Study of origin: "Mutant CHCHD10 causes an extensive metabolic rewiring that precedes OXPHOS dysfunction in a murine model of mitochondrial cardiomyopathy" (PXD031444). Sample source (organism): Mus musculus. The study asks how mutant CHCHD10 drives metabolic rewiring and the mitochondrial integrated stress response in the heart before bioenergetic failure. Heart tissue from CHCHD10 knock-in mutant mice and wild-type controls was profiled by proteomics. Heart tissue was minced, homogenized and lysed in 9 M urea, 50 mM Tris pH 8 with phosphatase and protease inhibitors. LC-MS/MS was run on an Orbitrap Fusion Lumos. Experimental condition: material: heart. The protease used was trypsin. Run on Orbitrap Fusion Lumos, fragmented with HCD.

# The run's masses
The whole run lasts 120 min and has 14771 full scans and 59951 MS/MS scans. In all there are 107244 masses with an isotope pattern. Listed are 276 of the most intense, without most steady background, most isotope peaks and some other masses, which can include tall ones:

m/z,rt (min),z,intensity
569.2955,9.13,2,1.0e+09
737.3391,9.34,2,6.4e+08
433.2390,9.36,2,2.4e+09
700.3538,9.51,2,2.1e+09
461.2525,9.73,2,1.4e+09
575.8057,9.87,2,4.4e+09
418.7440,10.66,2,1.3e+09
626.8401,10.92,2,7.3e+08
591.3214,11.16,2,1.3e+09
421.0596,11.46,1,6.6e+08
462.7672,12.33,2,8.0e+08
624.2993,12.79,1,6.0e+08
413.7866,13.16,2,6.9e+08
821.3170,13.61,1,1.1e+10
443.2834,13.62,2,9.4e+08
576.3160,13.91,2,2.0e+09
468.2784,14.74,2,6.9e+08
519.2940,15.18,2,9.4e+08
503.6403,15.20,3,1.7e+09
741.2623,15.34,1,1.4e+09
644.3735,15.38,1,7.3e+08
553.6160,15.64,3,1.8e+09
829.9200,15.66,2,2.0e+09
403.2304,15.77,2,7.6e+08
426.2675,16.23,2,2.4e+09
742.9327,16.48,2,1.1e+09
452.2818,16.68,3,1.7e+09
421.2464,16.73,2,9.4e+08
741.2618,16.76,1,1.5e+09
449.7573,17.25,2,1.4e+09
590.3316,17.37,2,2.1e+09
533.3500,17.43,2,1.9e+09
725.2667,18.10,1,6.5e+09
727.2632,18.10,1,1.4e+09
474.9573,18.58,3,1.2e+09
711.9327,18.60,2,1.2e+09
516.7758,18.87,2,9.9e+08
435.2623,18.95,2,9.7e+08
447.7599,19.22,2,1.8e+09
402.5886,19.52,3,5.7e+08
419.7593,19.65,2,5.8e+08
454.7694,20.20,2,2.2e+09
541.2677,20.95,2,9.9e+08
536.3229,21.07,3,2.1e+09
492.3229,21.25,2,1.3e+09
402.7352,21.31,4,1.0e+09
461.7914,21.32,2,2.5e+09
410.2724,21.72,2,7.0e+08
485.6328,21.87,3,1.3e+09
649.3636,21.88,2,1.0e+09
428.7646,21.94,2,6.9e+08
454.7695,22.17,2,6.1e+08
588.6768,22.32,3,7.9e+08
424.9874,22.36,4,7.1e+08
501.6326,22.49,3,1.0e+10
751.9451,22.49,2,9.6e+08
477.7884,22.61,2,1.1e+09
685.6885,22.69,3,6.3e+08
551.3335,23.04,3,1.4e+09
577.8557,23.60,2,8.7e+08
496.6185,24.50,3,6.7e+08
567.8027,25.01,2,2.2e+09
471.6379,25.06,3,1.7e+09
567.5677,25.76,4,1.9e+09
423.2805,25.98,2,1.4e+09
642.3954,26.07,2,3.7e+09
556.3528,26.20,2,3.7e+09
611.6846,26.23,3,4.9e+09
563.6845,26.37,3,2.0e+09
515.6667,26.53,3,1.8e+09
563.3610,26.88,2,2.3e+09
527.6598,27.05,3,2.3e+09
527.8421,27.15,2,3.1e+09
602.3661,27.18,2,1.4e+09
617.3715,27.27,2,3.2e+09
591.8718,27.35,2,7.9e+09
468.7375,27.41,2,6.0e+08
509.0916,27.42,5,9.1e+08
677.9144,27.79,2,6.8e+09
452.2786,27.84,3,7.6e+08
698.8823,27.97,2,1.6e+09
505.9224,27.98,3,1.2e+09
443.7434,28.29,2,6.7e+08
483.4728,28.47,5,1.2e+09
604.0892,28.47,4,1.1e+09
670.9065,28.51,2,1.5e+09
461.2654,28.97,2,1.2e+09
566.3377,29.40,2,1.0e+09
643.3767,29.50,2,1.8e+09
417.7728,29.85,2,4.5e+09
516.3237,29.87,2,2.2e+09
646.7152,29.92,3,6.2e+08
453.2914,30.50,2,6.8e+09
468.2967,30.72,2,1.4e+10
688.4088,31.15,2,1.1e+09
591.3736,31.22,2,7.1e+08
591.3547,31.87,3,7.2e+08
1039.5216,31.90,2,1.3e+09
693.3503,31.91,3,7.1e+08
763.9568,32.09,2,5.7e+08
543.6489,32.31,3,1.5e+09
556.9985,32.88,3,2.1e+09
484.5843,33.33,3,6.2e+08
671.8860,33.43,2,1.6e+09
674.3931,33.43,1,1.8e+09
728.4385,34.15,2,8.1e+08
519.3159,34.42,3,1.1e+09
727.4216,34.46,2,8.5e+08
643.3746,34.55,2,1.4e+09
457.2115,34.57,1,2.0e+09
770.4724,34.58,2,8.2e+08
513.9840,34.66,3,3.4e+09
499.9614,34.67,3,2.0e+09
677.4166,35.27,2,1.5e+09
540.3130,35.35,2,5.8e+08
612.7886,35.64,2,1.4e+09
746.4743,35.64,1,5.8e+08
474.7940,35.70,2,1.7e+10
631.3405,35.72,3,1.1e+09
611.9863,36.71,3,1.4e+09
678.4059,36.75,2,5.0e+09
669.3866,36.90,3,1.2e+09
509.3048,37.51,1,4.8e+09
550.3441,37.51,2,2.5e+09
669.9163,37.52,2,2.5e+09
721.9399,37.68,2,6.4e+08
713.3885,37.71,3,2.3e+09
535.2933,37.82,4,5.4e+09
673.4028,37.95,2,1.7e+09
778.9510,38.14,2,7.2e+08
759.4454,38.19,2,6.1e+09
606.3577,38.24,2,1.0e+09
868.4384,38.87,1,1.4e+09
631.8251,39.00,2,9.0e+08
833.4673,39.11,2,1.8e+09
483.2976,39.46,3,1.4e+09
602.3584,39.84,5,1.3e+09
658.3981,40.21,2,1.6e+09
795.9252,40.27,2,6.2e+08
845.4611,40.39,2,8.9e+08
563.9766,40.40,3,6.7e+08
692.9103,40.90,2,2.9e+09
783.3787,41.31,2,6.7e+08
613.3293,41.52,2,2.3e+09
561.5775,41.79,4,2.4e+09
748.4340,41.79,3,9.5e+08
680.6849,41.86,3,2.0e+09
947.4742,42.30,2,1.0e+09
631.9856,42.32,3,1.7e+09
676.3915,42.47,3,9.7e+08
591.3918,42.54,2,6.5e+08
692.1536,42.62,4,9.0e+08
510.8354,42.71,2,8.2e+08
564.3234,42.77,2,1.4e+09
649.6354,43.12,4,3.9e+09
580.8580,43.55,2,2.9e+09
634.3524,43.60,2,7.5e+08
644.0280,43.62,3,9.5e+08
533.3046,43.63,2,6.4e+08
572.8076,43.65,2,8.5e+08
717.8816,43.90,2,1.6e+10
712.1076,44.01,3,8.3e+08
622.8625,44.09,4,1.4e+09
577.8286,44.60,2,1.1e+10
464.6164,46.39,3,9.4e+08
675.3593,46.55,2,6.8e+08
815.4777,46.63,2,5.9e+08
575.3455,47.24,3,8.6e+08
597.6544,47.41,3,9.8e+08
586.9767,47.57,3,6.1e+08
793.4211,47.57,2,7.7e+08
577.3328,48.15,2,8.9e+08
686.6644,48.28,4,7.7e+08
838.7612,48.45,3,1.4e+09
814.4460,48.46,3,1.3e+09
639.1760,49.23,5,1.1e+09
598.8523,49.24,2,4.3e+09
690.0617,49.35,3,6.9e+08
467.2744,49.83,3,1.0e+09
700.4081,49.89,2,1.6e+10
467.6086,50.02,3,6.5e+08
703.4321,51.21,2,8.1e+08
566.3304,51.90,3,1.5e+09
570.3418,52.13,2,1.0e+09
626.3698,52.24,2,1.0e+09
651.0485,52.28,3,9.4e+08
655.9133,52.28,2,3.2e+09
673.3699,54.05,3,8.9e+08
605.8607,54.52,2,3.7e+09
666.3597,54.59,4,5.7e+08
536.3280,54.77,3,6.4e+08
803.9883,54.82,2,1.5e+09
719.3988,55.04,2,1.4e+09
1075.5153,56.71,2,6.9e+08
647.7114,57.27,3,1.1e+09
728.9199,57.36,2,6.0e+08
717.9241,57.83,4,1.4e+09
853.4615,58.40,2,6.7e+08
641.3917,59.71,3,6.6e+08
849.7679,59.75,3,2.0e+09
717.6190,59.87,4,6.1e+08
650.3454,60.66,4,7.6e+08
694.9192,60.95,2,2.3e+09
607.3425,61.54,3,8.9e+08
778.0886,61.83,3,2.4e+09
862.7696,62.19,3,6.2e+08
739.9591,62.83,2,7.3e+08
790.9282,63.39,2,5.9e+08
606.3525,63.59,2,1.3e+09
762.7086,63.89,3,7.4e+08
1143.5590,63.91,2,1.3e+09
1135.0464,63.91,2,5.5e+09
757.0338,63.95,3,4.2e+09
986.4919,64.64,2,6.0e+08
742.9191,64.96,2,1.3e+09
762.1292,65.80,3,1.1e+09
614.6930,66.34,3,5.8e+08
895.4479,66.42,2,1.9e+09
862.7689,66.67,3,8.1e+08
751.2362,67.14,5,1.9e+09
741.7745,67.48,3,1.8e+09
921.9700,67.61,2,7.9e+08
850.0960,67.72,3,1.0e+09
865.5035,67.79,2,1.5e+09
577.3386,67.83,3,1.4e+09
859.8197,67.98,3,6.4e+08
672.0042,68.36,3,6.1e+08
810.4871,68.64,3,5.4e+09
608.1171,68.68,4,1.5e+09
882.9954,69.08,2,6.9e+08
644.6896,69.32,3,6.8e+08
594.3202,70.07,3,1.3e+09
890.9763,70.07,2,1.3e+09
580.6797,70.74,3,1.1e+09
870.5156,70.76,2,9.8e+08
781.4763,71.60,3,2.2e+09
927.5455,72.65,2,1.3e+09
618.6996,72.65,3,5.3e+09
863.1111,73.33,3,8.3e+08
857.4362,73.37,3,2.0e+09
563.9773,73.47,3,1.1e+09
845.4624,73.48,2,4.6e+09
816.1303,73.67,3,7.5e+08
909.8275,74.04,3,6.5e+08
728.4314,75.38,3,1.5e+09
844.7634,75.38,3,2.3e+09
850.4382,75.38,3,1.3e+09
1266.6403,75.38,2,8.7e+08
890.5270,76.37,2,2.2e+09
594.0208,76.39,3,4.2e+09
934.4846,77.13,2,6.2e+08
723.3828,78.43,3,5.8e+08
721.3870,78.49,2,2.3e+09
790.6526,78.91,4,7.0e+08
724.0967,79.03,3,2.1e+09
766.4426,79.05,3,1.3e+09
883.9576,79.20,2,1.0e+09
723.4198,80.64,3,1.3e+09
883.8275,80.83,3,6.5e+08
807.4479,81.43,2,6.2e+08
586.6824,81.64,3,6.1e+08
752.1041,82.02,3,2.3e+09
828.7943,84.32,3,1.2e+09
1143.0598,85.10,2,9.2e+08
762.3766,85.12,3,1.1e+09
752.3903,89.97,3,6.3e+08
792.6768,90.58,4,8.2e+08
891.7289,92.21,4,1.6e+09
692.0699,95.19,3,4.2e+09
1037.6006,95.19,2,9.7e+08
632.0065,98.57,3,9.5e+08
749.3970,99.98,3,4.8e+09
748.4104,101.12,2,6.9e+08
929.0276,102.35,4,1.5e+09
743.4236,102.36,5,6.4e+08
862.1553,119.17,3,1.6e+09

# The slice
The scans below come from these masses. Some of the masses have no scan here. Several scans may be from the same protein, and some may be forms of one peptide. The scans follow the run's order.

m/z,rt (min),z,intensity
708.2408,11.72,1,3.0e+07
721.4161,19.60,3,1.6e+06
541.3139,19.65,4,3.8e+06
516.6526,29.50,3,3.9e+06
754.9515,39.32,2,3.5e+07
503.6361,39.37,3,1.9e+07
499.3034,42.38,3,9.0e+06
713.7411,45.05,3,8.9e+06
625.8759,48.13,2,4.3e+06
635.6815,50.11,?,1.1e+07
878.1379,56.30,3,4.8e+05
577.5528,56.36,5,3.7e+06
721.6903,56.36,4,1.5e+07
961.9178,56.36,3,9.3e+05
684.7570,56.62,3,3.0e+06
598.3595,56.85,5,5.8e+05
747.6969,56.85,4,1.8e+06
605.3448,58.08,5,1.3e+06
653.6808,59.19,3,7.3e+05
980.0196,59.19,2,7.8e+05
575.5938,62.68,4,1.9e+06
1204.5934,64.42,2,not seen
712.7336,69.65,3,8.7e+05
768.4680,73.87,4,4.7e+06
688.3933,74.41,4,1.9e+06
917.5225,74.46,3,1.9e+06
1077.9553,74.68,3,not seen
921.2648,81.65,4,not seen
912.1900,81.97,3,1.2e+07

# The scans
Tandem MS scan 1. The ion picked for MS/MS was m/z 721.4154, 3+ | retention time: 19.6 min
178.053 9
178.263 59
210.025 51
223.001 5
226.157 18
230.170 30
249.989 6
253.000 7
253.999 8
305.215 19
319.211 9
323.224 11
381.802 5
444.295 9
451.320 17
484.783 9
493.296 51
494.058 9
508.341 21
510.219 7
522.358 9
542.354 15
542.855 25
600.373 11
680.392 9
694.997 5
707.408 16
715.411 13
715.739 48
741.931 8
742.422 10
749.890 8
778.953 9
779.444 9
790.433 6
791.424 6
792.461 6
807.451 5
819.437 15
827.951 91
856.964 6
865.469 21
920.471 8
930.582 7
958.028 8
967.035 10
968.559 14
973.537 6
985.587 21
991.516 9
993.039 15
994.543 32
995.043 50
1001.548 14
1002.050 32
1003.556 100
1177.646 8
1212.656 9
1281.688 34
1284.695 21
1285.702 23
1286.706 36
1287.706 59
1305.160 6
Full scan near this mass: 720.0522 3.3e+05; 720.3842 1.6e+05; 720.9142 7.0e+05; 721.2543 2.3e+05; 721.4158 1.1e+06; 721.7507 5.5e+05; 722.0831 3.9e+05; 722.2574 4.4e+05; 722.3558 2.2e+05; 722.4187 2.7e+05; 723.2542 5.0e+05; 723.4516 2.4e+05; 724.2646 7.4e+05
Ranked matches:
#1 (+304.21)-VGRRPDQQLQGDGK(+304.21)	0.90
Assigned peaks: 451.320 -> y1 +K(+304.21); 508.341 -> y2 +G; 680.392 -> y4 +GD; 1177.646 -> y8; 985.587 -> b6; 493.296 -> b6 2+; 741.931 -> b10 2+; 827.951 -> b12 2+ +GD; 790.433 -> y5-H2O; 791.424 -> y5-NH3; 600.373 -> b3-NH3; 968.559 -> b6-NH3; 484.783 -> b6-NH3 2+; 819.437 -> b12-NH3 2+; 715.411 -> prec-H2O 3+; 715.739 -> prec-NH3 3+; 305.215 -> cleaved tag

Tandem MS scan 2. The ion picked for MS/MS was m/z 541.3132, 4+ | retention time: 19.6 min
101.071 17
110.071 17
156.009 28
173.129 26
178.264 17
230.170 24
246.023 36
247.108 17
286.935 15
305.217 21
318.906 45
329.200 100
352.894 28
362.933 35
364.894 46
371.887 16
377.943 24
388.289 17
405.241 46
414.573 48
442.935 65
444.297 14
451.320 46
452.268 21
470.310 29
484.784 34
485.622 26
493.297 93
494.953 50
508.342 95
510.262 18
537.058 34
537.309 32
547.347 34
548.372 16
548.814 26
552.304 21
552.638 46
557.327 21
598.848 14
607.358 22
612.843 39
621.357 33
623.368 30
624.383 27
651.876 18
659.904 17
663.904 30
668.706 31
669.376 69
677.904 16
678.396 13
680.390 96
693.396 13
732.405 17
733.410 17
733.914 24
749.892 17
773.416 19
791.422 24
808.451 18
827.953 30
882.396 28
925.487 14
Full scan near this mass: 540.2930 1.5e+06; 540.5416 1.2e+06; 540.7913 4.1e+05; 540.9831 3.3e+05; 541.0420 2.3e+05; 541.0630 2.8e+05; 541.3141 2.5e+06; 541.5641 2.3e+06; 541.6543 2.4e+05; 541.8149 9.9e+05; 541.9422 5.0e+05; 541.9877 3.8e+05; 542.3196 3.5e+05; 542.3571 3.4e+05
Same neutral mass as scan 1, at another charge and at about the same time. Shared peaks include that scan's b6 2+, b12 2+, y1, y2 and y4.
Ranked matches:
#1 (+304.21)-VGRRPDQQLQGDGK(+304.21)	0.99
Assigned peaks: 451.320 -> y1 +K(+304.21); 508.342 -> y2 +G; 623.368 -> y3 +D; 680.390 -> y4 +G; 808.451 -> y5 +Q; 773.416 -> y11 2+; 493.297 -> b6 2+; 329.200 -> b6 3+; 557.327 -> b7 2+ +Q; 371.887 -> b7 3+; 621.357 -> b8 2+ +Q; 414.573 -> b8 3+; 677.904 -> b9 2+ +L; 452.268 -> b9 3+; 494.953 -> b10 3+ +Q; 827.953 -> b12 2+ +GD; 552.304 -> b12 3+; 791.422 -> y5-NH3; 484.784 -> b6-NH3 2+; 548.814 -> b7-NH3 2+; 612.843 -> b8-NH3 2+; 733.410 -> b10-NH3 2+; 537.058 -> prec-NH3 4+; 101.071 -> Imm-Q; 305.217 -> cleaved tag; 537.309 -> prec-NH3 4+ M+1; 733.914 -> b10-NH3 2+ M+1

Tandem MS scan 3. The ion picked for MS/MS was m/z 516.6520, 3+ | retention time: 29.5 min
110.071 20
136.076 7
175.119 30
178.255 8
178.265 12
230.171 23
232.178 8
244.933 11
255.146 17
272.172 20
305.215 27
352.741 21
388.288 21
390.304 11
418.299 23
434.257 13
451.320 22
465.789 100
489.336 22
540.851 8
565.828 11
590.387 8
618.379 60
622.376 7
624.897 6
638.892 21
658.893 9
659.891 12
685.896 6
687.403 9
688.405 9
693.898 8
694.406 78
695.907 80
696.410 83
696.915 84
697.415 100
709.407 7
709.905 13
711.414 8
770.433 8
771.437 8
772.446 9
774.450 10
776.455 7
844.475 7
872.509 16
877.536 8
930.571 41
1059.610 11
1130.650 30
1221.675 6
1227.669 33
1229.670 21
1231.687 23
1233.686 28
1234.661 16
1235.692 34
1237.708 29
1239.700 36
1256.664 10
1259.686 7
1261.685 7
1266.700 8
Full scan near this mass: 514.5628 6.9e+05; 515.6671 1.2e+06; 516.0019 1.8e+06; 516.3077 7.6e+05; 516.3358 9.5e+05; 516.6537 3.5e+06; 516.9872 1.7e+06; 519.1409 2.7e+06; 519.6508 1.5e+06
Ranked matches:
#1 (+304.21)-LAEPEK(+304.21)PR	0.99
Assigned peaks: 175.119 -> y1 +R; 272.172 -> y2 +P; 352.741 -> y3 2+ +K(+304.21); 930.571 -> y5 +PE; 465.789 -> y5 2+; 1059.610 -> y6 +E; 1130.650 -> y7 +A; 565.828 -> y7 2+; 418.299 -> b1 +(+304.21)-L; 489.336 -> b2 +A; 618.379 -> b3 +E; 844.475 -> b5 +PE; 638.892 -> b6 2+ +K(+304.21); 255.146 -> y2-NH3; 697.415 -> b4-H2O; 390.304 -> a1; 590.387 -> a3; 305.215 -> cleaved tag

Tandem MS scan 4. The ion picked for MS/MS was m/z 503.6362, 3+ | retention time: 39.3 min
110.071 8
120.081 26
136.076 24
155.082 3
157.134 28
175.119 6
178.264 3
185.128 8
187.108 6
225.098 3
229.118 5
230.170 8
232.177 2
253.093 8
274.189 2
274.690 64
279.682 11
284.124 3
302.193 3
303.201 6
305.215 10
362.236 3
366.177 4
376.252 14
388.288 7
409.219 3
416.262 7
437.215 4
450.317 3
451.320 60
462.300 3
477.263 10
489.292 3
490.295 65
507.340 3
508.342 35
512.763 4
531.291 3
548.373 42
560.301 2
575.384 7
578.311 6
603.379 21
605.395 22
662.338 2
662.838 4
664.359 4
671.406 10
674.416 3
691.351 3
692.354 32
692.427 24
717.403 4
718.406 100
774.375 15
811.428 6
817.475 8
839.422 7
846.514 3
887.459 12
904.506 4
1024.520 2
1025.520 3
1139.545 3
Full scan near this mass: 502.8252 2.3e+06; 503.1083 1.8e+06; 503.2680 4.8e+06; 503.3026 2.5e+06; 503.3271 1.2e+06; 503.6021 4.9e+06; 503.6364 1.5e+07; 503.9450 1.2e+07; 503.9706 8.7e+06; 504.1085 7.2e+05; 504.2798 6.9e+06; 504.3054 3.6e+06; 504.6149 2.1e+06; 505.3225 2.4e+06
Ranked matches:
#1 (+304.21)-ANIDVSGPK(+304.21)	0.99
Assigned peaks: 451.320 -> y1 +K(+304.21); 548.373 -> y2 +P; 274.690 -> y2 2+; 605.395 -> y3 +G; 303.201 -> y3 2+; 692.427 -> y4 +S; 376.252 -> b1 +(+304.21)-A; 490.295 -> b2 +N; 603.379 -> b3 +I; 718.406 -> b4 +D; 817.475 -> b5 +V; 904.506 -> b6 +S; 674.416 -> y4-H2O; 462.300 -> a2; 575.384 -> a3; 155.082 -> int(GP); 187.108 -> int(VS); 229.118 -> int(ID); 305.215 -> cleaved tag

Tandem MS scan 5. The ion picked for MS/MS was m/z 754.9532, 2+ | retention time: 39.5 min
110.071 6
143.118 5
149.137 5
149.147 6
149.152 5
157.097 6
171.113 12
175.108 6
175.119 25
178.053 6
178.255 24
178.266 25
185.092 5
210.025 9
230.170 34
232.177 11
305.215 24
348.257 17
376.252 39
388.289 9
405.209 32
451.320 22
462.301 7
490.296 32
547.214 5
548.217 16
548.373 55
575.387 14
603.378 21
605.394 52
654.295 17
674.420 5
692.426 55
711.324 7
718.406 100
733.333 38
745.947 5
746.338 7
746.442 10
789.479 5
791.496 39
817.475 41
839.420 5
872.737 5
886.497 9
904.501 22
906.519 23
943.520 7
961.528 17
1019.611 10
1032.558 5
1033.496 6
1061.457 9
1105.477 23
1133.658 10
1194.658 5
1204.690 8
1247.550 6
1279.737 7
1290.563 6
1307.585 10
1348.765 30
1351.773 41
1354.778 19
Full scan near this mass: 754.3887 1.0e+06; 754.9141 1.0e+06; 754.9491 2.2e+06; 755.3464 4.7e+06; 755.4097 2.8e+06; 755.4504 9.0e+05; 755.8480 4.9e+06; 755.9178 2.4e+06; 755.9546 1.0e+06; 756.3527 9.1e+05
The same neutral mass as scan 4, in a different charge state and at about the same time. The peaks in common include scan 4's b3, b4, b5, b6, y1, y2, y3 and y4.
Ranked matches:
#1 (+304.21)-ANIDVSGPK(+304.21)	0.99
Assigned peaks: 451.320 -> y1 +K(+304.21); 548.373 -> y2 +P; 605.394 -> y3 +G; 692.426 -> y4 +S; 791.496 -> y5 +V; 906.519 -> y6 +D; 1019.611 -> y7 +I; 1133.658 -> y8 +N; 376.252 -> b1 +(+304.21)-A; 490.296 -> b2 +N; 603.378 -> b3 +I; 718.406 -> b4 +D; 817.475 -> b5 +V; 904.501 -> b6 +S; 961.528 -> b7 +G; 674.420 -> y4-H2O; 886.497 -> b6-H2O; 943.520 -> b7-H2O; 348.257 -> a1; 462.301 -> a2; 575.387 -> a3; 789.479 -> a5; 745.947 -> prec-H2O 2+; 746.442 -> prec-NH3 2+; 305.215 -> cleaved tag

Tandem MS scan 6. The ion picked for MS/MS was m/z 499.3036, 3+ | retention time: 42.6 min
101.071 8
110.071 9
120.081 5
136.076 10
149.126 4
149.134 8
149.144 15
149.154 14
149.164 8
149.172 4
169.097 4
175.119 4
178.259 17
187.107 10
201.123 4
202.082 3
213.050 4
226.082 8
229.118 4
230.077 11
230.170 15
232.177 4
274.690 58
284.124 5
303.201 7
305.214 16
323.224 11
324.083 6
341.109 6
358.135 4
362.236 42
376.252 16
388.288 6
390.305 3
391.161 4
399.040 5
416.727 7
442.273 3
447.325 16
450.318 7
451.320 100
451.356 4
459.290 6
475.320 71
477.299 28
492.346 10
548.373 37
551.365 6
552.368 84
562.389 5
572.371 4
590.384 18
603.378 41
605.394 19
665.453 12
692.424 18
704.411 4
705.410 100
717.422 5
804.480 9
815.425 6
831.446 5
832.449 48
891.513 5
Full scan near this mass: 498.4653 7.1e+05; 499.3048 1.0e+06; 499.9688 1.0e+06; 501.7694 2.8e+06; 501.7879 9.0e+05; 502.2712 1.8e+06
Ranked matches:
#1 (+304.21)-ATIDVSGPK(+304.21)	0.99
Assigned peaks: 451.320 -> y1 +K(+304.21); 548.373 -> y2 +P; 274.690 -> y2 2+; 605.394 -> y3 +G; 303.201 -> y3 2+; 692.424 -> y4 +S; 376.252 -> b1 +(+304.21)-A; 477.299 -> b2 +T; 590.384 -> b3 +I; 705.410 -> b4 +D; 804.480 -> b5 +V; 891.513 -> b6 +S; 459.290 -> b2-H2O; 572.371 -> b3-H2O; 562.389 -> a3; 169.097 -> int(VS-H2O); 187.107 -> int(VS); 201.123 -> int(ID-CO); 229.118 -> int(ID); 305.214 -> cleaved tag

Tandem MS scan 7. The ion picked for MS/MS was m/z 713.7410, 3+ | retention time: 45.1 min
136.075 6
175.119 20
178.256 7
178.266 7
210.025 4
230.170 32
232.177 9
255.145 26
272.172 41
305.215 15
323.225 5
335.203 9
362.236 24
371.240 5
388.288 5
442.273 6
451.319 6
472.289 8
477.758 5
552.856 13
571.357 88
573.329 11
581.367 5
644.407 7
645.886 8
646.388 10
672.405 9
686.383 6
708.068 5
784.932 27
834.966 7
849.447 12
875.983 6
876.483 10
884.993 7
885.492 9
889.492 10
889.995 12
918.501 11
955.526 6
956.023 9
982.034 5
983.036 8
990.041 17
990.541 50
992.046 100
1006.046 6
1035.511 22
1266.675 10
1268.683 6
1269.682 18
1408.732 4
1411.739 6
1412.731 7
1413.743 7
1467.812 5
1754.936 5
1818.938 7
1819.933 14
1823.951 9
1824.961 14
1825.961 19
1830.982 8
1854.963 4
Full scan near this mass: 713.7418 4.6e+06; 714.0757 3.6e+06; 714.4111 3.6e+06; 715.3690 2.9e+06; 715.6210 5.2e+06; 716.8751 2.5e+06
Ranked matches:
#1 (+304.21)-GPNVK(+304.21)GEYDVTVPR	0.99
Assigned peaks: 175.119 -> y1 +R; 272.172 -> y2 +P; 371.240 -> y3 +V; 472.289 -> y4 +T; 571.357 -> y5 +V; 686.383 -> y6 +D; 849.447 -> y7 +Y; 1035.511 -> y9 +GE; 1467.812 -> y10 +K(+304.21); 889.492 -> y13 2+ +PNV; 362.236 -> b1 +(+304.21)-G; 573.329 -> b3 +PN; 672.405 -> b4 +V; 552.856 -> b5 2+ +K(+304.21); 581.367 -> b6 2+ +G; 645.886 -> b7 2+ +E; 784.932 -> b9 2+ +YD; 884.993 -> b11 2+ +VT; 255.145 -> y2-NH3; 875.983 -> b11-H2O 2+; 876.483 -> b11-NH3 2+; 644.407 -> a4; 708.068 -> prec-NH3 3+; 136.075 -> Imm-Y; 305.215 -> cleaved tag; 646.388 -> b7 2+ M+1; 885.492 -> b11 2+ M+1; 889.995 -> y13 2+ M+1

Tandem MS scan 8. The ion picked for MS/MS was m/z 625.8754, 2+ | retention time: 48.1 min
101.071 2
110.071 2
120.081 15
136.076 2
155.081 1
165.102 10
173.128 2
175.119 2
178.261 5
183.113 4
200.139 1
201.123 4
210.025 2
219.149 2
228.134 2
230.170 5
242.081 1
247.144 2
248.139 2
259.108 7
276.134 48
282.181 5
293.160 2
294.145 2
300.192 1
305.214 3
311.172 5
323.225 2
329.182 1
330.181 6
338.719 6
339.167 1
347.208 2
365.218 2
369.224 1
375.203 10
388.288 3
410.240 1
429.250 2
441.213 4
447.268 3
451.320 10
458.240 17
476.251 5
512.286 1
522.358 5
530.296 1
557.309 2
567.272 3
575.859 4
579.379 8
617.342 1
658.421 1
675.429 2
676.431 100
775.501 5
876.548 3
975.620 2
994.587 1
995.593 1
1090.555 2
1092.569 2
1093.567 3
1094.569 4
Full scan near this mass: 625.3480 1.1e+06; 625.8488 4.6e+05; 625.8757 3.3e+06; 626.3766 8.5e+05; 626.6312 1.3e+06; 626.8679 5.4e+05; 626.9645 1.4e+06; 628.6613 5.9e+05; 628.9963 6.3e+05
Ranked matches:
#1 FQVTVPGAK(+304.21)	0.99
Assigned peaks: 451.320 -> y1 +K(+304.21); 522.358 -> y2 +A; 579.379 -> y3 +G; 676.431 -> y4 +P; 338.719 -> y4 2+; 775.501 -> y5 +V; 876.548 -> y6 +T; 975.620 -> y7 +V; 276.134 -> b2 +FQ; 375.203 -> b3 +V; 476.251 -> b4 +T; 658.421 -> y4-H2O; 259.108 -> b2-NH3; 458.240 -> b4-H2O; 557.309 -> b5-H2O; 248.139 -> a2; 347.208 -> a3; 155.081 -> int(PG); 173.128 -> int(VT-CO); 183.113 -> int(VT-H2O); 200.139 -> int(QV-CO); 201.123 -> int(VT); 228.134 -> int(QV); 282.181 -> int(VTV-H2O); 300.192 -> int(VTV); 311.172 -> int(QVT-H2O); 329.182 -> int(QVT); 101.071 -> Imm-Q; 120.081 -> Imm-F; 305.214 -> cleaved tag

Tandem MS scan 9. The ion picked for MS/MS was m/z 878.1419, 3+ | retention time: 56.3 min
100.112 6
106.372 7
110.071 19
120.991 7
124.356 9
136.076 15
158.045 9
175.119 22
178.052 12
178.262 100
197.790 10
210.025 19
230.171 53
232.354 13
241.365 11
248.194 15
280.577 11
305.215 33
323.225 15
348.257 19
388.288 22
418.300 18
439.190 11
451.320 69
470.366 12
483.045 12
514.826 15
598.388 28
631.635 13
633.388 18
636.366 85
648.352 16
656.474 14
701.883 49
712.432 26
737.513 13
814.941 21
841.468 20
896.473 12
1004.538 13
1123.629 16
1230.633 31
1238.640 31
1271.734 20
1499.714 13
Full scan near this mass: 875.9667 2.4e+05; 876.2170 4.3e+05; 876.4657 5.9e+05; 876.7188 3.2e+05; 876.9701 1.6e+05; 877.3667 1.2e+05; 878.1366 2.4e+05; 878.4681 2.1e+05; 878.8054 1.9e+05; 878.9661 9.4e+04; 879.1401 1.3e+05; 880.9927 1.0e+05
Ranked matches:
#1 (+304.21)-K(+304.21)AGYQDMPEYENFK(+304.21)	0.90
Assigned peaks: 451.320 -> y1 +K(+304.21); 598.388 -> y2 +F; 712.432 -> y3 +N; 841.468 -> y4 +E; 1004.538 -> y5 +Y; 1230.633 -> y7 +PE; 737.513 -> b1 +(+304.21)-K(+304.21); 514.826 -> b4 2+ +AGY; 1271.734 -> b6 +QD; 636.366 -> b6 2+; 701.883 -> b7 2+ +M; 814.941 -> b9 2+ +PE; 896.473 -> b10 2+ +Y; 136.076 -> Imm-Y; 305.215 -> cleaved tag

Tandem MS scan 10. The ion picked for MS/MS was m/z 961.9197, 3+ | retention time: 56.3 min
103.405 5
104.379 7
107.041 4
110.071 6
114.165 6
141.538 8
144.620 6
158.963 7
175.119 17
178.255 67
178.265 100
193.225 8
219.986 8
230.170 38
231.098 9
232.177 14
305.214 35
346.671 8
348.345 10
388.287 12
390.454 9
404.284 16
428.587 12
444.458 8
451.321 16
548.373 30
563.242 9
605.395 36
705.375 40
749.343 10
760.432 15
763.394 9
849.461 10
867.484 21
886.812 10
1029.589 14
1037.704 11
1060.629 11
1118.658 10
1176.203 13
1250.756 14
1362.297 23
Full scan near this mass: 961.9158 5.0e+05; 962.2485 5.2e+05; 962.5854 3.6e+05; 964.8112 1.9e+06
Ranked matches:
#1 (+304.21)-VEGDLK(+304.21)GPDVDIK(+304.21)GPK(+304.21)	0.99
Assigned peaks: 451.321 -> y1 +K(+304.21); 548.373 -> y2 +P; 605.395 -> y3 +G; 1037.704 -> y4 +K(+304.21); 1176.203 -> y14 2+; 404.284 -> b1 +(+304.21)-V; 705.375 -> b4 +EGD; 1250.756 -> b6 +LK(+304.21); 760.432 -> b9 2+ +GPD; 867.484 -> b11 2+ +VD; 305.214 -> cleaved tag

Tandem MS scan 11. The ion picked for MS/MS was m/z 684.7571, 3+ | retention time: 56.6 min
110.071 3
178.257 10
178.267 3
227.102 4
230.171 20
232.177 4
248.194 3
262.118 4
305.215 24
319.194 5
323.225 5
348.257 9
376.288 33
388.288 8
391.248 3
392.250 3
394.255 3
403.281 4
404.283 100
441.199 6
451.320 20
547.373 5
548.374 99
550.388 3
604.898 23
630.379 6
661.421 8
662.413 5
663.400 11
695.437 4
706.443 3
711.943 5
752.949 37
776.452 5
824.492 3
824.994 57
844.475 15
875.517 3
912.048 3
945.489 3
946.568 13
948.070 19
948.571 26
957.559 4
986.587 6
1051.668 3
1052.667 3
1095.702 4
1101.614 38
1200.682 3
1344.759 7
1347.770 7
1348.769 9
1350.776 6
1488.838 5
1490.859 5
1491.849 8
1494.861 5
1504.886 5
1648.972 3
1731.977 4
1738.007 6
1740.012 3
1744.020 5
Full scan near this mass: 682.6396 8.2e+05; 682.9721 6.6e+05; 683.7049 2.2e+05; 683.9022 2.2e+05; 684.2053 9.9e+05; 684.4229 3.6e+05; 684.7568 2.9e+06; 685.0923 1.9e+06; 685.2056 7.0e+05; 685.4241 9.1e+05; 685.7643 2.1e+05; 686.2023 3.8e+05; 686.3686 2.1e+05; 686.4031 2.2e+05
Ranked matches:
#1 (+304.21)-VPEVDIK(+304.21)DPK(+304.21)	0.99
Assigned peaks: 451.320 -> y1 +K(+304.21); 548.374 -> y2 +P; 663.400 -> y3 +D; 1095.702 -> y4 +K(+304.21); 604.898 -> y5 2+ +I; 662.413 -> y6 2+ +D; 711.943 -> y7 2+ +V; 1648.972 -> y9 +PE; 824.994 -> y9 2+; 404.283 -> b1 +(+304.21)-V; 630.379 -> b3 +PE; 844.475 -> b5 +VD; 957.559 -> b6 +I; 695.437 -> b7 2+ +K(+304.21); 1504.886 -> b8 +D; 752.949 -> b8 2+; 376.288 -> a1; 227.102 -> int(PE); 441.199 -> int(PEVD); 661.421 -> int(DIK(+304.21)); 776.452 -> int(DIK(+304.21)D); 986.587 -> int(PEVDIK(+304.21)); 305.215 -> cleaved tag

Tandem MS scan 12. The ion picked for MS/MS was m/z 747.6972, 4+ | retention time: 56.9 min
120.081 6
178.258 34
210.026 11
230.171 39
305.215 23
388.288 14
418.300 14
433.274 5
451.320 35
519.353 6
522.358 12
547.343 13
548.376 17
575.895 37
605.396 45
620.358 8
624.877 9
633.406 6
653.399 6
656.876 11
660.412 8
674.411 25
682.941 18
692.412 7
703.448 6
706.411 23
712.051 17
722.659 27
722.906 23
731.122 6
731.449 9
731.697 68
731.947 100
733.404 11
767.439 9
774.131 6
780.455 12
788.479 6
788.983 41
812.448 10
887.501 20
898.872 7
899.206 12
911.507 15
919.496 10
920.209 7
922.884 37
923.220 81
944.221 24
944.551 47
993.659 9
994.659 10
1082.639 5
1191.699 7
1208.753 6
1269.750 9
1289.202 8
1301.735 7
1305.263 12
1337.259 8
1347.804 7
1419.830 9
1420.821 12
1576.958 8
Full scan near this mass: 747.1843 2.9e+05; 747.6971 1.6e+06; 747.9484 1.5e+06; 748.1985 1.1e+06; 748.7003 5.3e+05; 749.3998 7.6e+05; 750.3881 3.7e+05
Ranked matches:
#1 (+304.21)-IEGEM(+15.99)K(+304.21)VPDVDIK(+304.21)GPK(+304.21)	0.99
Assigned peaks: 451.320 -> y1 +K(+304.21); 548.376 -> y2 +P; 605.396 -> y3 +G; 519.353 -> y4 2+ +K(+304.21); 575.895 -> y5 2+ +I; 633.406 -> y6 2+ +D; 682.941 -> y7 2+ +V; 1576.958 -> y9 +PD; 788.983 -> y9 2+; 703.448 -> y11 3+ +K(+304.21)V; 418.300 -> b1 +(+304.21)-I; 547.343 -> b2 +E; 733.404 -> b4 +GE; 656.876 -> b6 2+ +M(+15.99)K(+304.21); 706.411 -> b7 2+ +V; 812.448 -> b9 2+ +PD; 919.496 -> b11 2+ +VD; 731.449 -> y8-H2O 2+; 731.947 -> y8-NH3 2+; 731.697 -> prec-CH4SO 4+; 305.215 -> cleaved tag

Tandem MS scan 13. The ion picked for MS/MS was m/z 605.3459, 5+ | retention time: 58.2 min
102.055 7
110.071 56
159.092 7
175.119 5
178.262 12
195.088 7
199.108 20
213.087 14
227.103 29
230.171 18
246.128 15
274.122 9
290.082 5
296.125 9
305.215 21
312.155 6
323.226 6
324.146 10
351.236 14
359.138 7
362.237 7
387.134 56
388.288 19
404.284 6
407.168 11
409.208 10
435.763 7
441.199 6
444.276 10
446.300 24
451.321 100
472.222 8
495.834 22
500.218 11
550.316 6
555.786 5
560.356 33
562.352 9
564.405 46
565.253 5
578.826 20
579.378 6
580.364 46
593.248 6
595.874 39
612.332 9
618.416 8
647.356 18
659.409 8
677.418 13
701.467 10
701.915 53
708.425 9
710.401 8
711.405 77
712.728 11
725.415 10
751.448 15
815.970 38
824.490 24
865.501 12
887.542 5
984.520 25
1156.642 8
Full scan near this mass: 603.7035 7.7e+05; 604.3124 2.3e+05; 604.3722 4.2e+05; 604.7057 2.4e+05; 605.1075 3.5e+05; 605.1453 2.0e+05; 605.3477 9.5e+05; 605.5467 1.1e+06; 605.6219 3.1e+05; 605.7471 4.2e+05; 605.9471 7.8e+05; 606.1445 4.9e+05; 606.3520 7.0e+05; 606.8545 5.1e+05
Ranked matches:
#1 (+304.21)-GPK(+304.21)VEAPDVEVHGPDWHLK(+304.21)	0.99
Assigned peaks: 451.321 -> y1 +K(+304.21); 564.405 -> y2 +L; 701.467 -> y3 +H; 351.236 -> y3 2+; 887.542 -> y4 +W; 444.276 -> y4 2+; 550.316 -> y6 2+ +PD; 1156.642 -> y7 +G; 578.826 -> y7 2+; 647.356 -> y8 2+ +H; 362.237 -> b1 +(+304.21)-G; 446.300 -> b3 2+ +PK(+304.21); 495.834 -> b4 2+ +V; 560.356 -> b5 2+ +E; 595.874 -> b6 2+ +A; 701.915 -> b8 2+ +PD; 751.448 -> b9 2+ +V; 815.970 -> b10 2+ +E; 865.501 -> b11 2+ +V; 712.728 -> b15 3+; 435.763 -> y4-NH3 2+; 195.088 -> int(HG); 213.087 -> int(PD); 312.155 -> int(PDV); 324.146 -> int(WH); 407.168 -> int(HGPD); 441.199 -> int(PDVE); 102.055 -> Imm-E; 110.071 -> Imm-H; 159.092 -> Imm-W; 305.215 -> cleaved tag

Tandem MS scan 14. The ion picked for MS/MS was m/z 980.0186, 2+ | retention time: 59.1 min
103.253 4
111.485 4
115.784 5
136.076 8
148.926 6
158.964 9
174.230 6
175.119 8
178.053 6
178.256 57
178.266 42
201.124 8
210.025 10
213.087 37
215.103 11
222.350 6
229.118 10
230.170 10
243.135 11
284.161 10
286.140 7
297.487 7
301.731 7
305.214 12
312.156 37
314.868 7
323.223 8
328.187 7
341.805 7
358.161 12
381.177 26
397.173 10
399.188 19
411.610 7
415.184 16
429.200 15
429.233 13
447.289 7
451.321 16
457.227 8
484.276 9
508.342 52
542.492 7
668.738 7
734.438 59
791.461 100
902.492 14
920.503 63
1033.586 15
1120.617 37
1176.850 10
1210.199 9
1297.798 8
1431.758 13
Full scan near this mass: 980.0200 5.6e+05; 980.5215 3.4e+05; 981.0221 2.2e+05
Ranked matches:
#1 VDIEAPDVSIEGPEGK(+304.21)	0.99
Assigned peaks: 451.321 -> y1 +K(+304.21); 508.342 -> y2 +G; 734.438 -> y4 +PE; 791.461 -> y5 +G; 920.503 -> y6 +E; 1033.586 -> y7 +I; 1120.617 -> y8 +S; 1431.758 -> y11 +PDV; 215.103 -> b2 +VD; 328.187 -> b3 +I; 457.227 -> b4 +E; 902.492 -> y6-H2O; 429.233 -> a4; 201.124 -> int(SI); 213.087 -> int(PD); 229.118 -> int(DI); 243.135 -> int(IE); 312.156 -> int(PDV); 358.161 -> int(DIE); 399.188 -> int(PDVS); 429.200 -> int(DIEA); 305.214 -> cleaved tag

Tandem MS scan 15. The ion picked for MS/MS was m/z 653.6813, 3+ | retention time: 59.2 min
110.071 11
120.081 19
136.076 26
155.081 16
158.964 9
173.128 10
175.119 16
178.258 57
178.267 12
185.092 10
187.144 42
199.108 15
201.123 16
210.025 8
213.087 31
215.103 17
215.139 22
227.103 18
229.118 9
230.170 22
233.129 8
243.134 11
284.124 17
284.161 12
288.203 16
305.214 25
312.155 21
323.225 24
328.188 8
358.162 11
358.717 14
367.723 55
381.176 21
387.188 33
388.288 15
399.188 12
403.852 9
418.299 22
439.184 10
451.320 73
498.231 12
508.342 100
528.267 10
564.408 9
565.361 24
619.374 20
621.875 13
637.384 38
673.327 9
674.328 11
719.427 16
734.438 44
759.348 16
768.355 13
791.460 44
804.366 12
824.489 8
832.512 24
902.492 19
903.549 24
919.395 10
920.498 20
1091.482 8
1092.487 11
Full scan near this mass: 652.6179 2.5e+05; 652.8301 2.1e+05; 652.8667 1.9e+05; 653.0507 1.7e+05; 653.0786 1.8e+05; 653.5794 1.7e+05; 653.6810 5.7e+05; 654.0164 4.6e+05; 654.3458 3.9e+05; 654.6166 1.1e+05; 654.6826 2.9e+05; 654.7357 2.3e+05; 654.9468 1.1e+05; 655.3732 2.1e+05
The same neutral mass as scan 14, at another charge and at about the same time. The peaks in common include that scan's b2, b3, y1, y2, y4, y5 and y6.
Ranked matches:
#1 VDIEAPDVSIEGPEGK(+304.21)	0.99
Assigned peaks: 451.320 -> y1 +K(+304.21); 508.342 -> y2 +G; 637.384 -> y3 +E; 734.438 -> y4 +P; 367.723 -> y4 2+; 791.460 -> y5 +G; 920.498 -> y6 +E; 215.103 -> b2 +VD; 328.188 -> b3 +I; 528.267 -> b5 +EA; 619.374 -> y3-H2O; 358.717 -> y4-H2O 2+; 902.492 -> y6-H2O; 284.124 -> int(APD); 312.155 -> int(PDV); 358.162 -> int(DIE); 387.188 -> int(SIEG); 399.188 -> int(PDVS); 305.214 -> cleaved tag

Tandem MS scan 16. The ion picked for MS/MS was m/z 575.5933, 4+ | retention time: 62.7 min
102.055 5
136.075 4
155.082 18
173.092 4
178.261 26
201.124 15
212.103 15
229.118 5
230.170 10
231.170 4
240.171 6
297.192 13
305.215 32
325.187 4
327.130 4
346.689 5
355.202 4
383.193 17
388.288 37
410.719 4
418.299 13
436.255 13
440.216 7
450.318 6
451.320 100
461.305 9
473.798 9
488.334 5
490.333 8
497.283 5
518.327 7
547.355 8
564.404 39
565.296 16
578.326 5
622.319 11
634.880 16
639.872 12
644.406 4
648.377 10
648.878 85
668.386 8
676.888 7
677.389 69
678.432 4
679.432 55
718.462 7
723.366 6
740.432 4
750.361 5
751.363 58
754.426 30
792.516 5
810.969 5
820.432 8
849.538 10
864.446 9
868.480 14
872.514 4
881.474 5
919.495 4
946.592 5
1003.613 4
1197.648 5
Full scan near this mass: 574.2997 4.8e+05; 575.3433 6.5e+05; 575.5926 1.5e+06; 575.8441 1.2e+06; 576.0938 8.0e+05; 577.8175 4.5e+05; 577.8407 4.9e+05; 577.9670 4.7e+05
Ranked matches:
#1 (+304.21)-MEGELK(+304.21)GPGIDIK(+304.21)	0.99
Assigned peaks: 451.320 -> y1 +K(+304.21); 564.404 -> y2 +I; 679.432 -> y3 +D; 792.516 -> y4 +I; 849.538 -> y5 +G; 946.592 -> y6 +P; 473.798 -> y6 2+; 1003.613 -> y7 +G; 718.462 -> y8 2+ +K(+304.21); 436.255 -> b1 +(+304.21)-M; 565.296 -> b2 +E; 622.319 -> b3 +G; 751.363 -> b4 +E; 864.446 -> b5 +L; 648.878 -> b6 2+ +K(+304.21); 677.389 -> b7 2+ +G; 754.426 -> b9 2+ +PG; 810.969 -> b10 2+ +I; 868.480 -> b11 2+ +D; 639.872 -> b6-H2O 2+; 668.386 -> b7-H2O 2+; 723.366 -> a4; 155.082 -> int(GP); 201.124 -> int(ID-CO); 212.103 -> int(GPG); 229.118 -> int(ID); 325.187 -> int(GPGI); 383.193 -> int(PGID); 490.333 -> int(K(+304.21)G); 644.406 -> int(K(+304.21)GPG); 102.055 -> Imm-E; 305.215 -> cleaved tag

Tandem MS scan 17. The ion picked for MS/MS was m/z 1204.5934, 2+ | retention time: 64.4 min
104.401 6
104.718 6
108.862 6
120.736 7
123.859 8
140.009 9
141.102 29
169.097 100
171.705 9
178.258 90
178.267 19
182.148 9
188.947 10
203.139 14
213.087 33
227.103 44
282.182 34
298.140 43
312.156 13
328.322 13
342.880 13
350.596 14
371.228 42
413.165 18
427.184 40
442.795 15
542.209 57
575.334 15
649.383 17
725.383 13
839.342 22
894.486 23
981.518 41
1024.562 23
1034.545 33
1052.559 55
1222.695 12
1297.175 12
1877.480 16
Ranked matches:
#1 TDK(+304.21)SSASAPDVDDPEAFPALA	0.90
Assigned peaks: 203.139 -> y2 +LA; 371.228 -> y4 +PA; 649.383 -> b3 +TDK(+304.21); 894.486 -> b6 +SSA; 981.518 -> b7 +S; 1052.559 -> b8 +A; 1034.545 -> b8-H2O; 1024.562 -> a8; 282.182 -> int(PAL); 298.140 -> int(PEA); 312.156 -> int(PDV); 413.165 -> int(DPEA); 427.184 -> int(PDVD); 542.209 -> int(PDVDD)

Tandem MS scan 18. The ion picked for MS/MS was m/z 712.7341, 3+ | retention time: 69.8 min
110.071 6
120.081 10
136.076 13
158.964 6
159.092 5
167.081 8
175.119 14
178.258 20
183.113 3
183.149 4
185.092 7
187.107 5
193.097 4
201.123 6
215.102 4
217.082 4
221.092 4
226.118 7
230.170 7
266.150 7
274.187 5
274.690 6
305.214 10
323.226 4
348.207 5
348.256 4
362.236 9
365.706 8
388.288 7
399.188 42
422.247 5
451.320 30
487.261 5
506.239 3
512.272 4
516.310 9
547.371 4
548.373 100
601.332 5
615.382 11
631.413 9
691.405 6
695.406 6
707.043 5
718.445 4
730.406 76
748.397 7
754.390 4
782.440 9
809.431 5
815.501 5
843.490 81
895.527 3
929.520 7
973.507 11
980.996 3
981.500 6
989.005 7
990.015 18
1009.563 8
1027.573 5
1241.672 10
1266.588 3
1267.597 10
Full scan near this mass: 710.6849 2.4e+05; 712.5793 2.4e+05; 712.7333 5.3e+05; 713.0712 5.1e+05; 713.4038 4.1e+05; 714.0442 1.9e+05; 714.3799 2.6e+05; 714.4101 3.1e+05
Ranked matches:
#1 (+304.21)-GPGVDLPSVDLSM(+15.99)PK(+304.21)	0.99
Assigned peaks: 451.320 -> y1 +K(+304.21); 548.373 -> y2 +P; 274.690 -> y2 2+; 695.406 -> y3 +M(+15.99); 348.207 -> y3 2+; 782.440 -> y4 +S; 895.527 -> y5 +L; 362.236 -> b1 +(+304.21)-G; 516.310 -> b3 +PG; 615.382 -> b4 +V; 730.406 -> b5 +D; 843.490 -> b6 +L; 1027.573 -> b8 +PS; 1241.672 -> b10 +VD; 631.413 -> y3-CH4SO; 718.445 -> y4-CH4SO; 1009.563 -> b8-H2O; 691.405 -> prec-CH4SO 3+; 167.081 -> int(PS-H2O); 183.113 -> int(LS-H2O); 185.092 -> int(PS); 187.107 -> int(SV); 201.123 -> int(LS); 215.102 -> int(VD); 399.188 -> int(PSVD); 512.272 -> int(PSVDL); 305.214 -> cleaved tag

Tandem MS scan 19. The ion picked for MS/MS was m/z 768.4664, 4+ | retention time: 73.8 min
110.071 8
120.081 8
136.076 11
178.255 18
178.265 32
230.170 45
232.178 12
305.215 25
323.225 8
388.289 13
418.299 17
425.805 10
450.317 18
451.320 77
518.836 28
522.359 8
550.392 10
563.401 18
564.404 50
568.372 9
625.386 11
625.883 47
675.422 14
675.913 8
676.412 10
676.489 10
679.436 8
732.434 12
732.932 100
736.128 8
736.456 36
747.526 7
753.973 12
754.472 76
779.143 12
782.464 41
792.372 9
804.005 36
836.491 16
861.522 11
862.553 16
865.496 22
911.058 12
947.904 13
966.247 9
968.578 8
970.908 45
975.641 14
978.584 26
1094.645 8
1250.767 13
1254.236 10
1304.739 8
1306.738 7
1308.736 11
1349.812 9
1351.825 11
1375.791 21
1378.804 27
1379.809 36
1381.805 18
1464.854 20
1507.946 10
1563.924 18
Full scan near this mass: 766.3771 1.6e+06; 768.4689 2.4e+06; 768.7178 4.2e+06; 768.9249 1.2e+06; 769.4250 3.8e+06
Ranked matches:
#1 (+304.21)-IK(+304.21)GEVDVDVPK(+304.21)LEGDLK(+304.21)	0.99
Assigned peaks: 451.320 -> y1 +K(+304.21); 564.404 -> y2 +L; 679.436 -> y3 +D; 736.456 -> y4 +G; 865.496 -> y5 +E; 978.584 -> y6 +L; 1507.946 -> y8 +PK(+304.21); 754.472 -> y8 2+; 804.005 -> y9 2+ +V; 861.522 -> y10 2+ +D; 911.058 -> y11 2+ +V; 968.578 -> y12 2+ +D; 418.299 -> b1 +(+304.21)-I; 425.805 -> b2 2+ +K(+304.21); 518.836 -> b4 2+ +GE; 568.372 -> b5 2+ +V; 1250.767 -> b6 +D; 625.883 -> b6 2+; 1349.812 -> b7 +V; 675.422 -> b7 2+; 1464.854 -> b8 +D; 732.932 -> b8 2+; 1563.924 -> b9 +V; 782.464 -> b9 2+; 736.128 -> b12 3+ +PK(+304.21)L; 779.143 -> b13 3+ +E; 1254.236 -> b15 2+ +GD; 836.491 -> b15 3+; 305.215 -> cleaved tag

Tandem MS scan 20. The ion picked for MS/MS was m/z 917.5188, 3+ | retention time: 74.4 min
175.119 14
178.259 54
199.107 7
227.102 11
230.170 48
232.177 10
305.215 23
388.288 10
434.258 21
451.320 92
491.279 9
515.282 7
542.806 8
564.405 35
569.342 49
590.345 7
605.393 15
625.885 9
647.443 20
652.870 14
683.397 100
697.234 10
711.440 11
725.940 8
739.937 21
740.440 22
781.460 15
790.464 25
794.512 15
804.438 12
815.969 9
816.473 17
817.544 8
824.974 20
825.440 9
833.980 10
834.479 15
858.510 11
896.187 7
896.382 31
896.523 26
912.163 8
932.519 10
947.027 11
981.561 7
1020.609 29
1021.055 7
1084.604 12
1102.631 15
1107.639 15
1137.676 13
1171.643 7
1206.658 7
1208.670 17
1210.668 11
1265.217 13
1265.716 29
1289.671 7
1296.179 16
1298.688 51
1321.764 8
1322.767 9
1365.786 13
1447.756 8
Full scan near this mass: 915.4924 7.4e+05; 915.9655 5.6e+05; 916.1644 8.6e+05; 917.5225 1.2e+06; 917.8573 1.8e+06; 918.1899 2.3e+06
Ranked matches:
#1 (+304.21)-EGVK(+304.21)DIDITSPEFM(+15.99)IK(+304.21)	0.99
Assigned peaks: 451.320 -> y1 +K(+304.21); 564.405 -> y2 +I; 711.440 -> y3 +M(+15.99); 858.510 -> y4 +F; 1084.604 -> y6 +PE; 542.806 -> y6 2+; 1171.643 -> y7 +S; 434.258 -> b1 +(+304.21)-E; 491.279 -> b2 +G; 590.345 -> b3 +V; 1137.676 -> b5 +K(+304.21)D; 569.342 -> b5 2+; 625.885 -> b6 2+ +I; 1365.786 -> b7 +D; 683.397 -> b7 2+; 739.937 -> b8 2+ +I; 790.464 -> b9 2+ +T; 833.980 -> b10 2+ +S; 947.027 -> b12 2+ +PE; 647.443 -> y3-CH4SO; 794.512 -> y4-CH4SO; 1020.609 -> y6-CH4SO; 1107.639 -> y7-CH4SO; 1321.764 -> y9-CH4SO; 781.460 -> b9-H2O 2+; 824.974 -> b10-H2O 2+; 896.187 -> prec-CH4SO 3+; 199.107 -> int(PE-CO); 227.102 -> int(PE); 305.215 -> cleaved tag; 740.440 -> b8 2+ M+1; 834.479 -> b10 2+ M+1; 1322.767 -> y9-CH4SO M+1

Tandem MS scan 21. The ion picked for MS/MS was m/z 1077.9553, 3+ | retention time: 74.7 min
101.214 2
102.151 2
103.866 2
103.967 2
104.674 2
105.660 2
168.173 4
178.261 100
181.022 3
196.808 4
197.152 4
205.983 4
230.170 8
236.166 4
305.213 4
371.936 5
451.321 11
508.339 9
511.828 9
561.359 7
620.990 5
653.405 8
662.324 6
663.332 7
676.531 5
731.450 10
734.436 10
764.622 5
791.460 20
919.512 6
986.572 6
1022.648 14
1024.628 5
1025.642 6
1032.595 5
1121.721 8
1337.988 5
Ranked matches:
#1 (+304.21)-IK(+304.21)GDVPSVGLEGPNIDLQGPEGK(+304.21)	0.99
Assigned peaks: 451.321 -> y1 +K(+304.21); 508.339 -> y2 +G; 734.436 -> y4 +PE; 791.460 -> y5 +G; 919.512 -> y6 +Q; 1032.595 -> y7 +L; 1022.648 -> b4; 511.828 -> b4 2+; 1121.721 -> b5 +V; 561.359 -> b5 2+; 653.405 -> b7 2+ +PS; 731.450 -> b9 2+ +VG; 986.572 -> b14 2+; 305.213 -> cleaved tag

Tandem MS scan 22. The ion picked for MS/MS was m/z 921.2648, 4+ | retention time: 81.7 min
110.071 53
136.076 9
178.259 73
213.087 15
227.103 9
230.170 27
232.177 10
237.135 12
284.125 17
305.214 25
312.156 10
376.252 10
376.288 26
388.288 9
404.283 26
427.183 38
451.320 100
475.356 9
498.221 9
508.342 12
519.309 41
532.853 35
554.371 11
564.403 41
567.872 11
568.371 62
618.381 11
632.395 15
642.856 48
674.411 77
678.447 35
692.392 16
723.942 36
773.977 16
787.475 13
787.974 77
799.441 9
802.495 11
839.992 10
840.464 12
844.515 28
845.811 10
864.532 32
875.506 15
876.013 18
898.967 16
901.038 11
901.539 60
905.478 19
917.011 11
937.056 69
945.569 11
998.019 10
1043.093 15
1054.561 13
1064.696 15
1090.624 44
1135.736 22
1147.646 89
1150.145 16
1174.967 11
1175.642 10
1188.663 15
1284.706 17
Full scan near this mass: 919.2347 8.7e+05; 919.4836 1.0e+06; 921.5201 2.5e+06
Ranked matches:
#1 (+304.21)-VDIK(+304.21)APDVQLNAPDVDVHGPEWNLK(+304.21)	0.99
Assigned peaks: 451.320 -> y1 +K(+304.21); 564.403 -> y2 +L; 678.447 -> y3 +N; 864.532 -> y4 +W; 1090.624 -> y6 +PE; 1147.646 -> y7 +G; 1284.706 -> y8 +H; 642.856 -> y8 2+; 692.392 -> y9 2+ +V; 799.441 -> y11 2+ +VD; 905.478 -> y13 2+ +PD; 998.019 -> y15 2+ +NA; 1054.561 -> y16 2+ +L; 404.283 -> b1 +(+304.21)-V; 519.309 -> b2 +D; 632.395 -> b3 +I; 1064.696 -> b4 +K(+304.21); 532.853 -> b4 2+; 1135.736 -> b5 +A; 568.371 -> b5 2+; 674.411 -> b7 2+ +PD; 723.942 -> b8 2+ +V; 787.974 -> b9 2+ +Q; 844.515 -> b10 2+ +L; 901.539 -> b11 2+ +N; 937.056 -> b12 2+ +A; 1043.093 -> b14 2+ +PD; 1150.145 -> b16 2+ +VD; 845.811 -> b18 3+ +VH; 376.288 -> a1; 917.011 -> prec-NH3 4+; 213.087 -> int(PD); 227.103 -> int(PE); 237.135 -> int(VH); 284.125 -> int(APD); 312.156 -> int(PDV); 427.183 -> int(PDVD); 110.071 -> Imm-H; 305.214 -> cleaved tag

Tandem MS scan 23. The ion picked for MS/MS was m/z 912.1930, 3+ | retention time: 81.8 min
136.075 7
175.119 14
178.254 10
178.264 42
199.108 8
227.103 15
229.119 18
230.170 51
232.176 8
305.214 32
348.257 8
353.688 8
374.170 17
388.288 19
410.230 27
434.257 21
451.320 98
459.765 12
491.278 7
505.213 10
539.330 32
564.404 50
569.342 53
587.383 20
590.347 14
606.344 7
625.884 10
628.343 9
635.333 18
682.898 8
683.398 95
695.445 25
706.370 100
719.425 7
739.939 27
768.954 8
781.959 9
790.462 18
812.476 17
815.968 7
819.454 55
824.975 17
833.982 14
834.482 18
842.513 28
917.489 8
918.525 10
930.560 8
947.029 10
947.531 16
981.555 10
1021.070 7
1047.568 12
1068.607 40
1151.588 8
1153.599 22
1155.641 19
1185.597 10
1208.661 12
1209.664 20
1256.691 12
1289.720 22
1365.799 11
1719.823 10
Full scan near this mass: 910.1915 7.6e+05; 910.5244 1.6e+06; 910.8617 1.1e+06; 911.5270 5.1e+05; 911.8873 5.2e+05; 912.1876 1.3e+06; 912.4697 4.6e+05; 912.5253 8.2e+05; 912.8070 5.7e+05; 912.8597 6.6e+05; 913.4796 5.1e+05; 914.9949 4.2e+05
Against scan 20, this peptide measures about 15.98 Da lighter. Recurring here: scan 20's b7, b7 2+, b8 2+, b9 2+, b10 2+, b12 2+, y1 and y2. Moved by the same mass: that scan's y4 to 842.513, y6 to 1068.607, y7 to 1155.641.
Ranked matches:
#1 (+304.21)-EGVK(+304.21)DIDITSPEFMIK(+304.21)	0.99
Assigned peaks: 451.320 -> y1 +K(+304.21); 564.404 -> y2 +I; 695.445 -> y3 +M; 842.513 -> y4 +F; 1068.607 -> y6 +PE; 1155.641 -> y7 +S; 1256.691 -> y8 +T; 434.257 -> b1 +(+304.21)-E; 491.278 -> b2 +G; 590.347 -> b3 +V; 569.342 -> b5 2+ +K(+304.21)D; 625.884 -> b6 2+ +I; 1365.799 -> b7 +D; 683.398 -> b7 2+; 739.939 -> b8 2+ +I; 790.462 -> b9 2+ +T; 833.982 -> b10 2+ +S; 947.029 -> b12 2+ +PE; 824.975 -> b10-H2O 2+; 199.108 -> int(PE-CO); 227.103 -> int(PE); 229.119 -> int(DI); 374.170 -> int(PEF); 505.213 -> int(PEFM); 305.214 -> cleaved tag; 834.482 -> b10 2+ M+1; 947.531 -> b12 2+ M+1

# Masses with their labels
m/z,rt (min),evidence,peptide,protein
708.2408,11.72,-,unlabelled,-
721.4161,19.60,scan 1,(+304.21)-VGRRPDQQLQGDGK(+304.21),Serbp1
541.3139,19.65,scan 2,(+304.21)-VGRRPDQQLQGDGK(+304.21),Serbp1
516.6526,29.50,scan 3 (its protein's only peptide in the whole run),(+304.21)-LAEPEK(+304.21)PR,Mkrn2 (rests on one peptide)
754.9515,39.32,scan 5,(+304.21)-ANIDVSGPK(+304.21),Ahnak
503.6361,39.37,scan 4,(+304.21)-ANIDVSGPK(+304.21),Ahnak
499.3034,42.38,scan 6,(+304.21)-ATIDVSGPK(+304.21),Ahnak
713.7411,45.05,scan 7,(+304.21)-GPNVK(+304.21)GEYDVTVPR,Ahnak
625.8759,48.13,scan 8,FQVTVPGAK(+304.21),Ahnak
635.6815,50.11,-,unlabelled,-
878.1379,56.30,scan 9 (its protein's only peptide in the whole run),(+304.21)-K(+304.21)AGYQDMPEYENFK(+304.21),Sec23b (rests on one peptide)
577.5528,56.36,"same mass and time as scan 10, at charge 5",(+304.21)-VEGDLK(+304.21)GPDVDIK(+304.21)GPK(+304.21),Ahnak
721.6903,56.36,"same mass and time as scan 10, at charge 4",(+304.21)-VEGDLK(+304.21)GPDVDIK(+304.21)GPK(+304.21),Ahnak
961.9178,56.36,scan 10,(+304.21)-VEGDLK(+304.21)GPDVDIK(+304.21)GPK(+304.21),Ahnak
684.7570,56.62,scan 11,(+304.21)-VPEVDIK(+304.21)DPK(+304.21),Ahnak
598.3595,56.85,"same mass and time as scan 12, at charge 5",(+304.21)-IEGEM(+15.99)K(+304.21)VPDVDIK(+304.21)GPK(+304.21),Ahnak
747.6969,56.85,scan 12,(+304.21)-IEGEM(+15.99)K(+304.21)VPDVDIK(+304.21)GPK(+304.21),Ahnak
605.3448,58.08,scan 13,(+304.21)-GPK(+304.21)VEAPDVEVHGPDWHLK(+304.21),Ahnak
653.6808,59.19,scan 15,VDIEAPDVSIEGPEGK(+304.21),Ahnak
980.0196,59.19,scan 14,VDIEAPDVSIEGPEGK(+304.21),Ahnak
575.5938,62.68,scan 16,(+304.21)-MEGELK(+304.21)GPGIDIK(+304.21),Ahnak
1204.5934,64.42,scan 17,TDK(+304.21)SSASAPDVDDPEAFPALA,Serbp1
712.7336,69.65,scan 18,(+304.21)-GPGVDLPSVDLSM(+15.99)PK(+304.21),Ahnak
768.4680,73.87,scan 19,(+304.21)-IK(+304.21)GEVDVDVPK(+304.21)LEGDLK(+304.21),Ahnak
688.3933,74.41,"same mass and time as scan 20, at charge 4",(+304.21)-EGVK(+304.21)DIDITSPEFM(+15.99)IK(+304.21),Ahnak
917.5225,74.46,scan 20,(+304.21)-EGVK(+304.21)DIDITSPEFM(+15.99)IK(+304.21),Ahnak
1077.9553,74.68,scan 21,(+304.21)-IK(+304.21)GDVPSVGLEGPNIDLQGPEGK(+304.21),Ahnak
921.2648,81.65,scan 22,(+304.21)-VDIK(+304.21)APDVQLNAPDVDVHGPEWNLK(+304.21),Ahnak
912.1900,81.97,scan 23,(+304.21)-EGVK(+304.21)DIDITSPEFMIK(+304.21),Ahnak

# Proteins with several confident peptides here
- Scans 1, 2 and 17: 2 peptides of SERPINE1 mRNA-binding protein 1 (Serbp1, Q9CY58). These scans cover residues 109-122 and 387-407 of its 407 residues.
- Scans 4, 5, 6, 7, 8, 10, 11, 12, 13, 14, 15, 16, 18, 19, 20, 21, 22 and 23: 15 peptides of AHNAK nucleoprotein (Ahnak, E9Q616). These scans cover residues 169-184, 246-254, 828-841, 1152-1160, 1219-1234, 1413-1428, 1530-1538, 1610-1628, 2384-2400, 2716-2731, 3177-3201, 3558-3567, 4188-4200, 4988-5010 and 5062-5076 of its 5656 residues.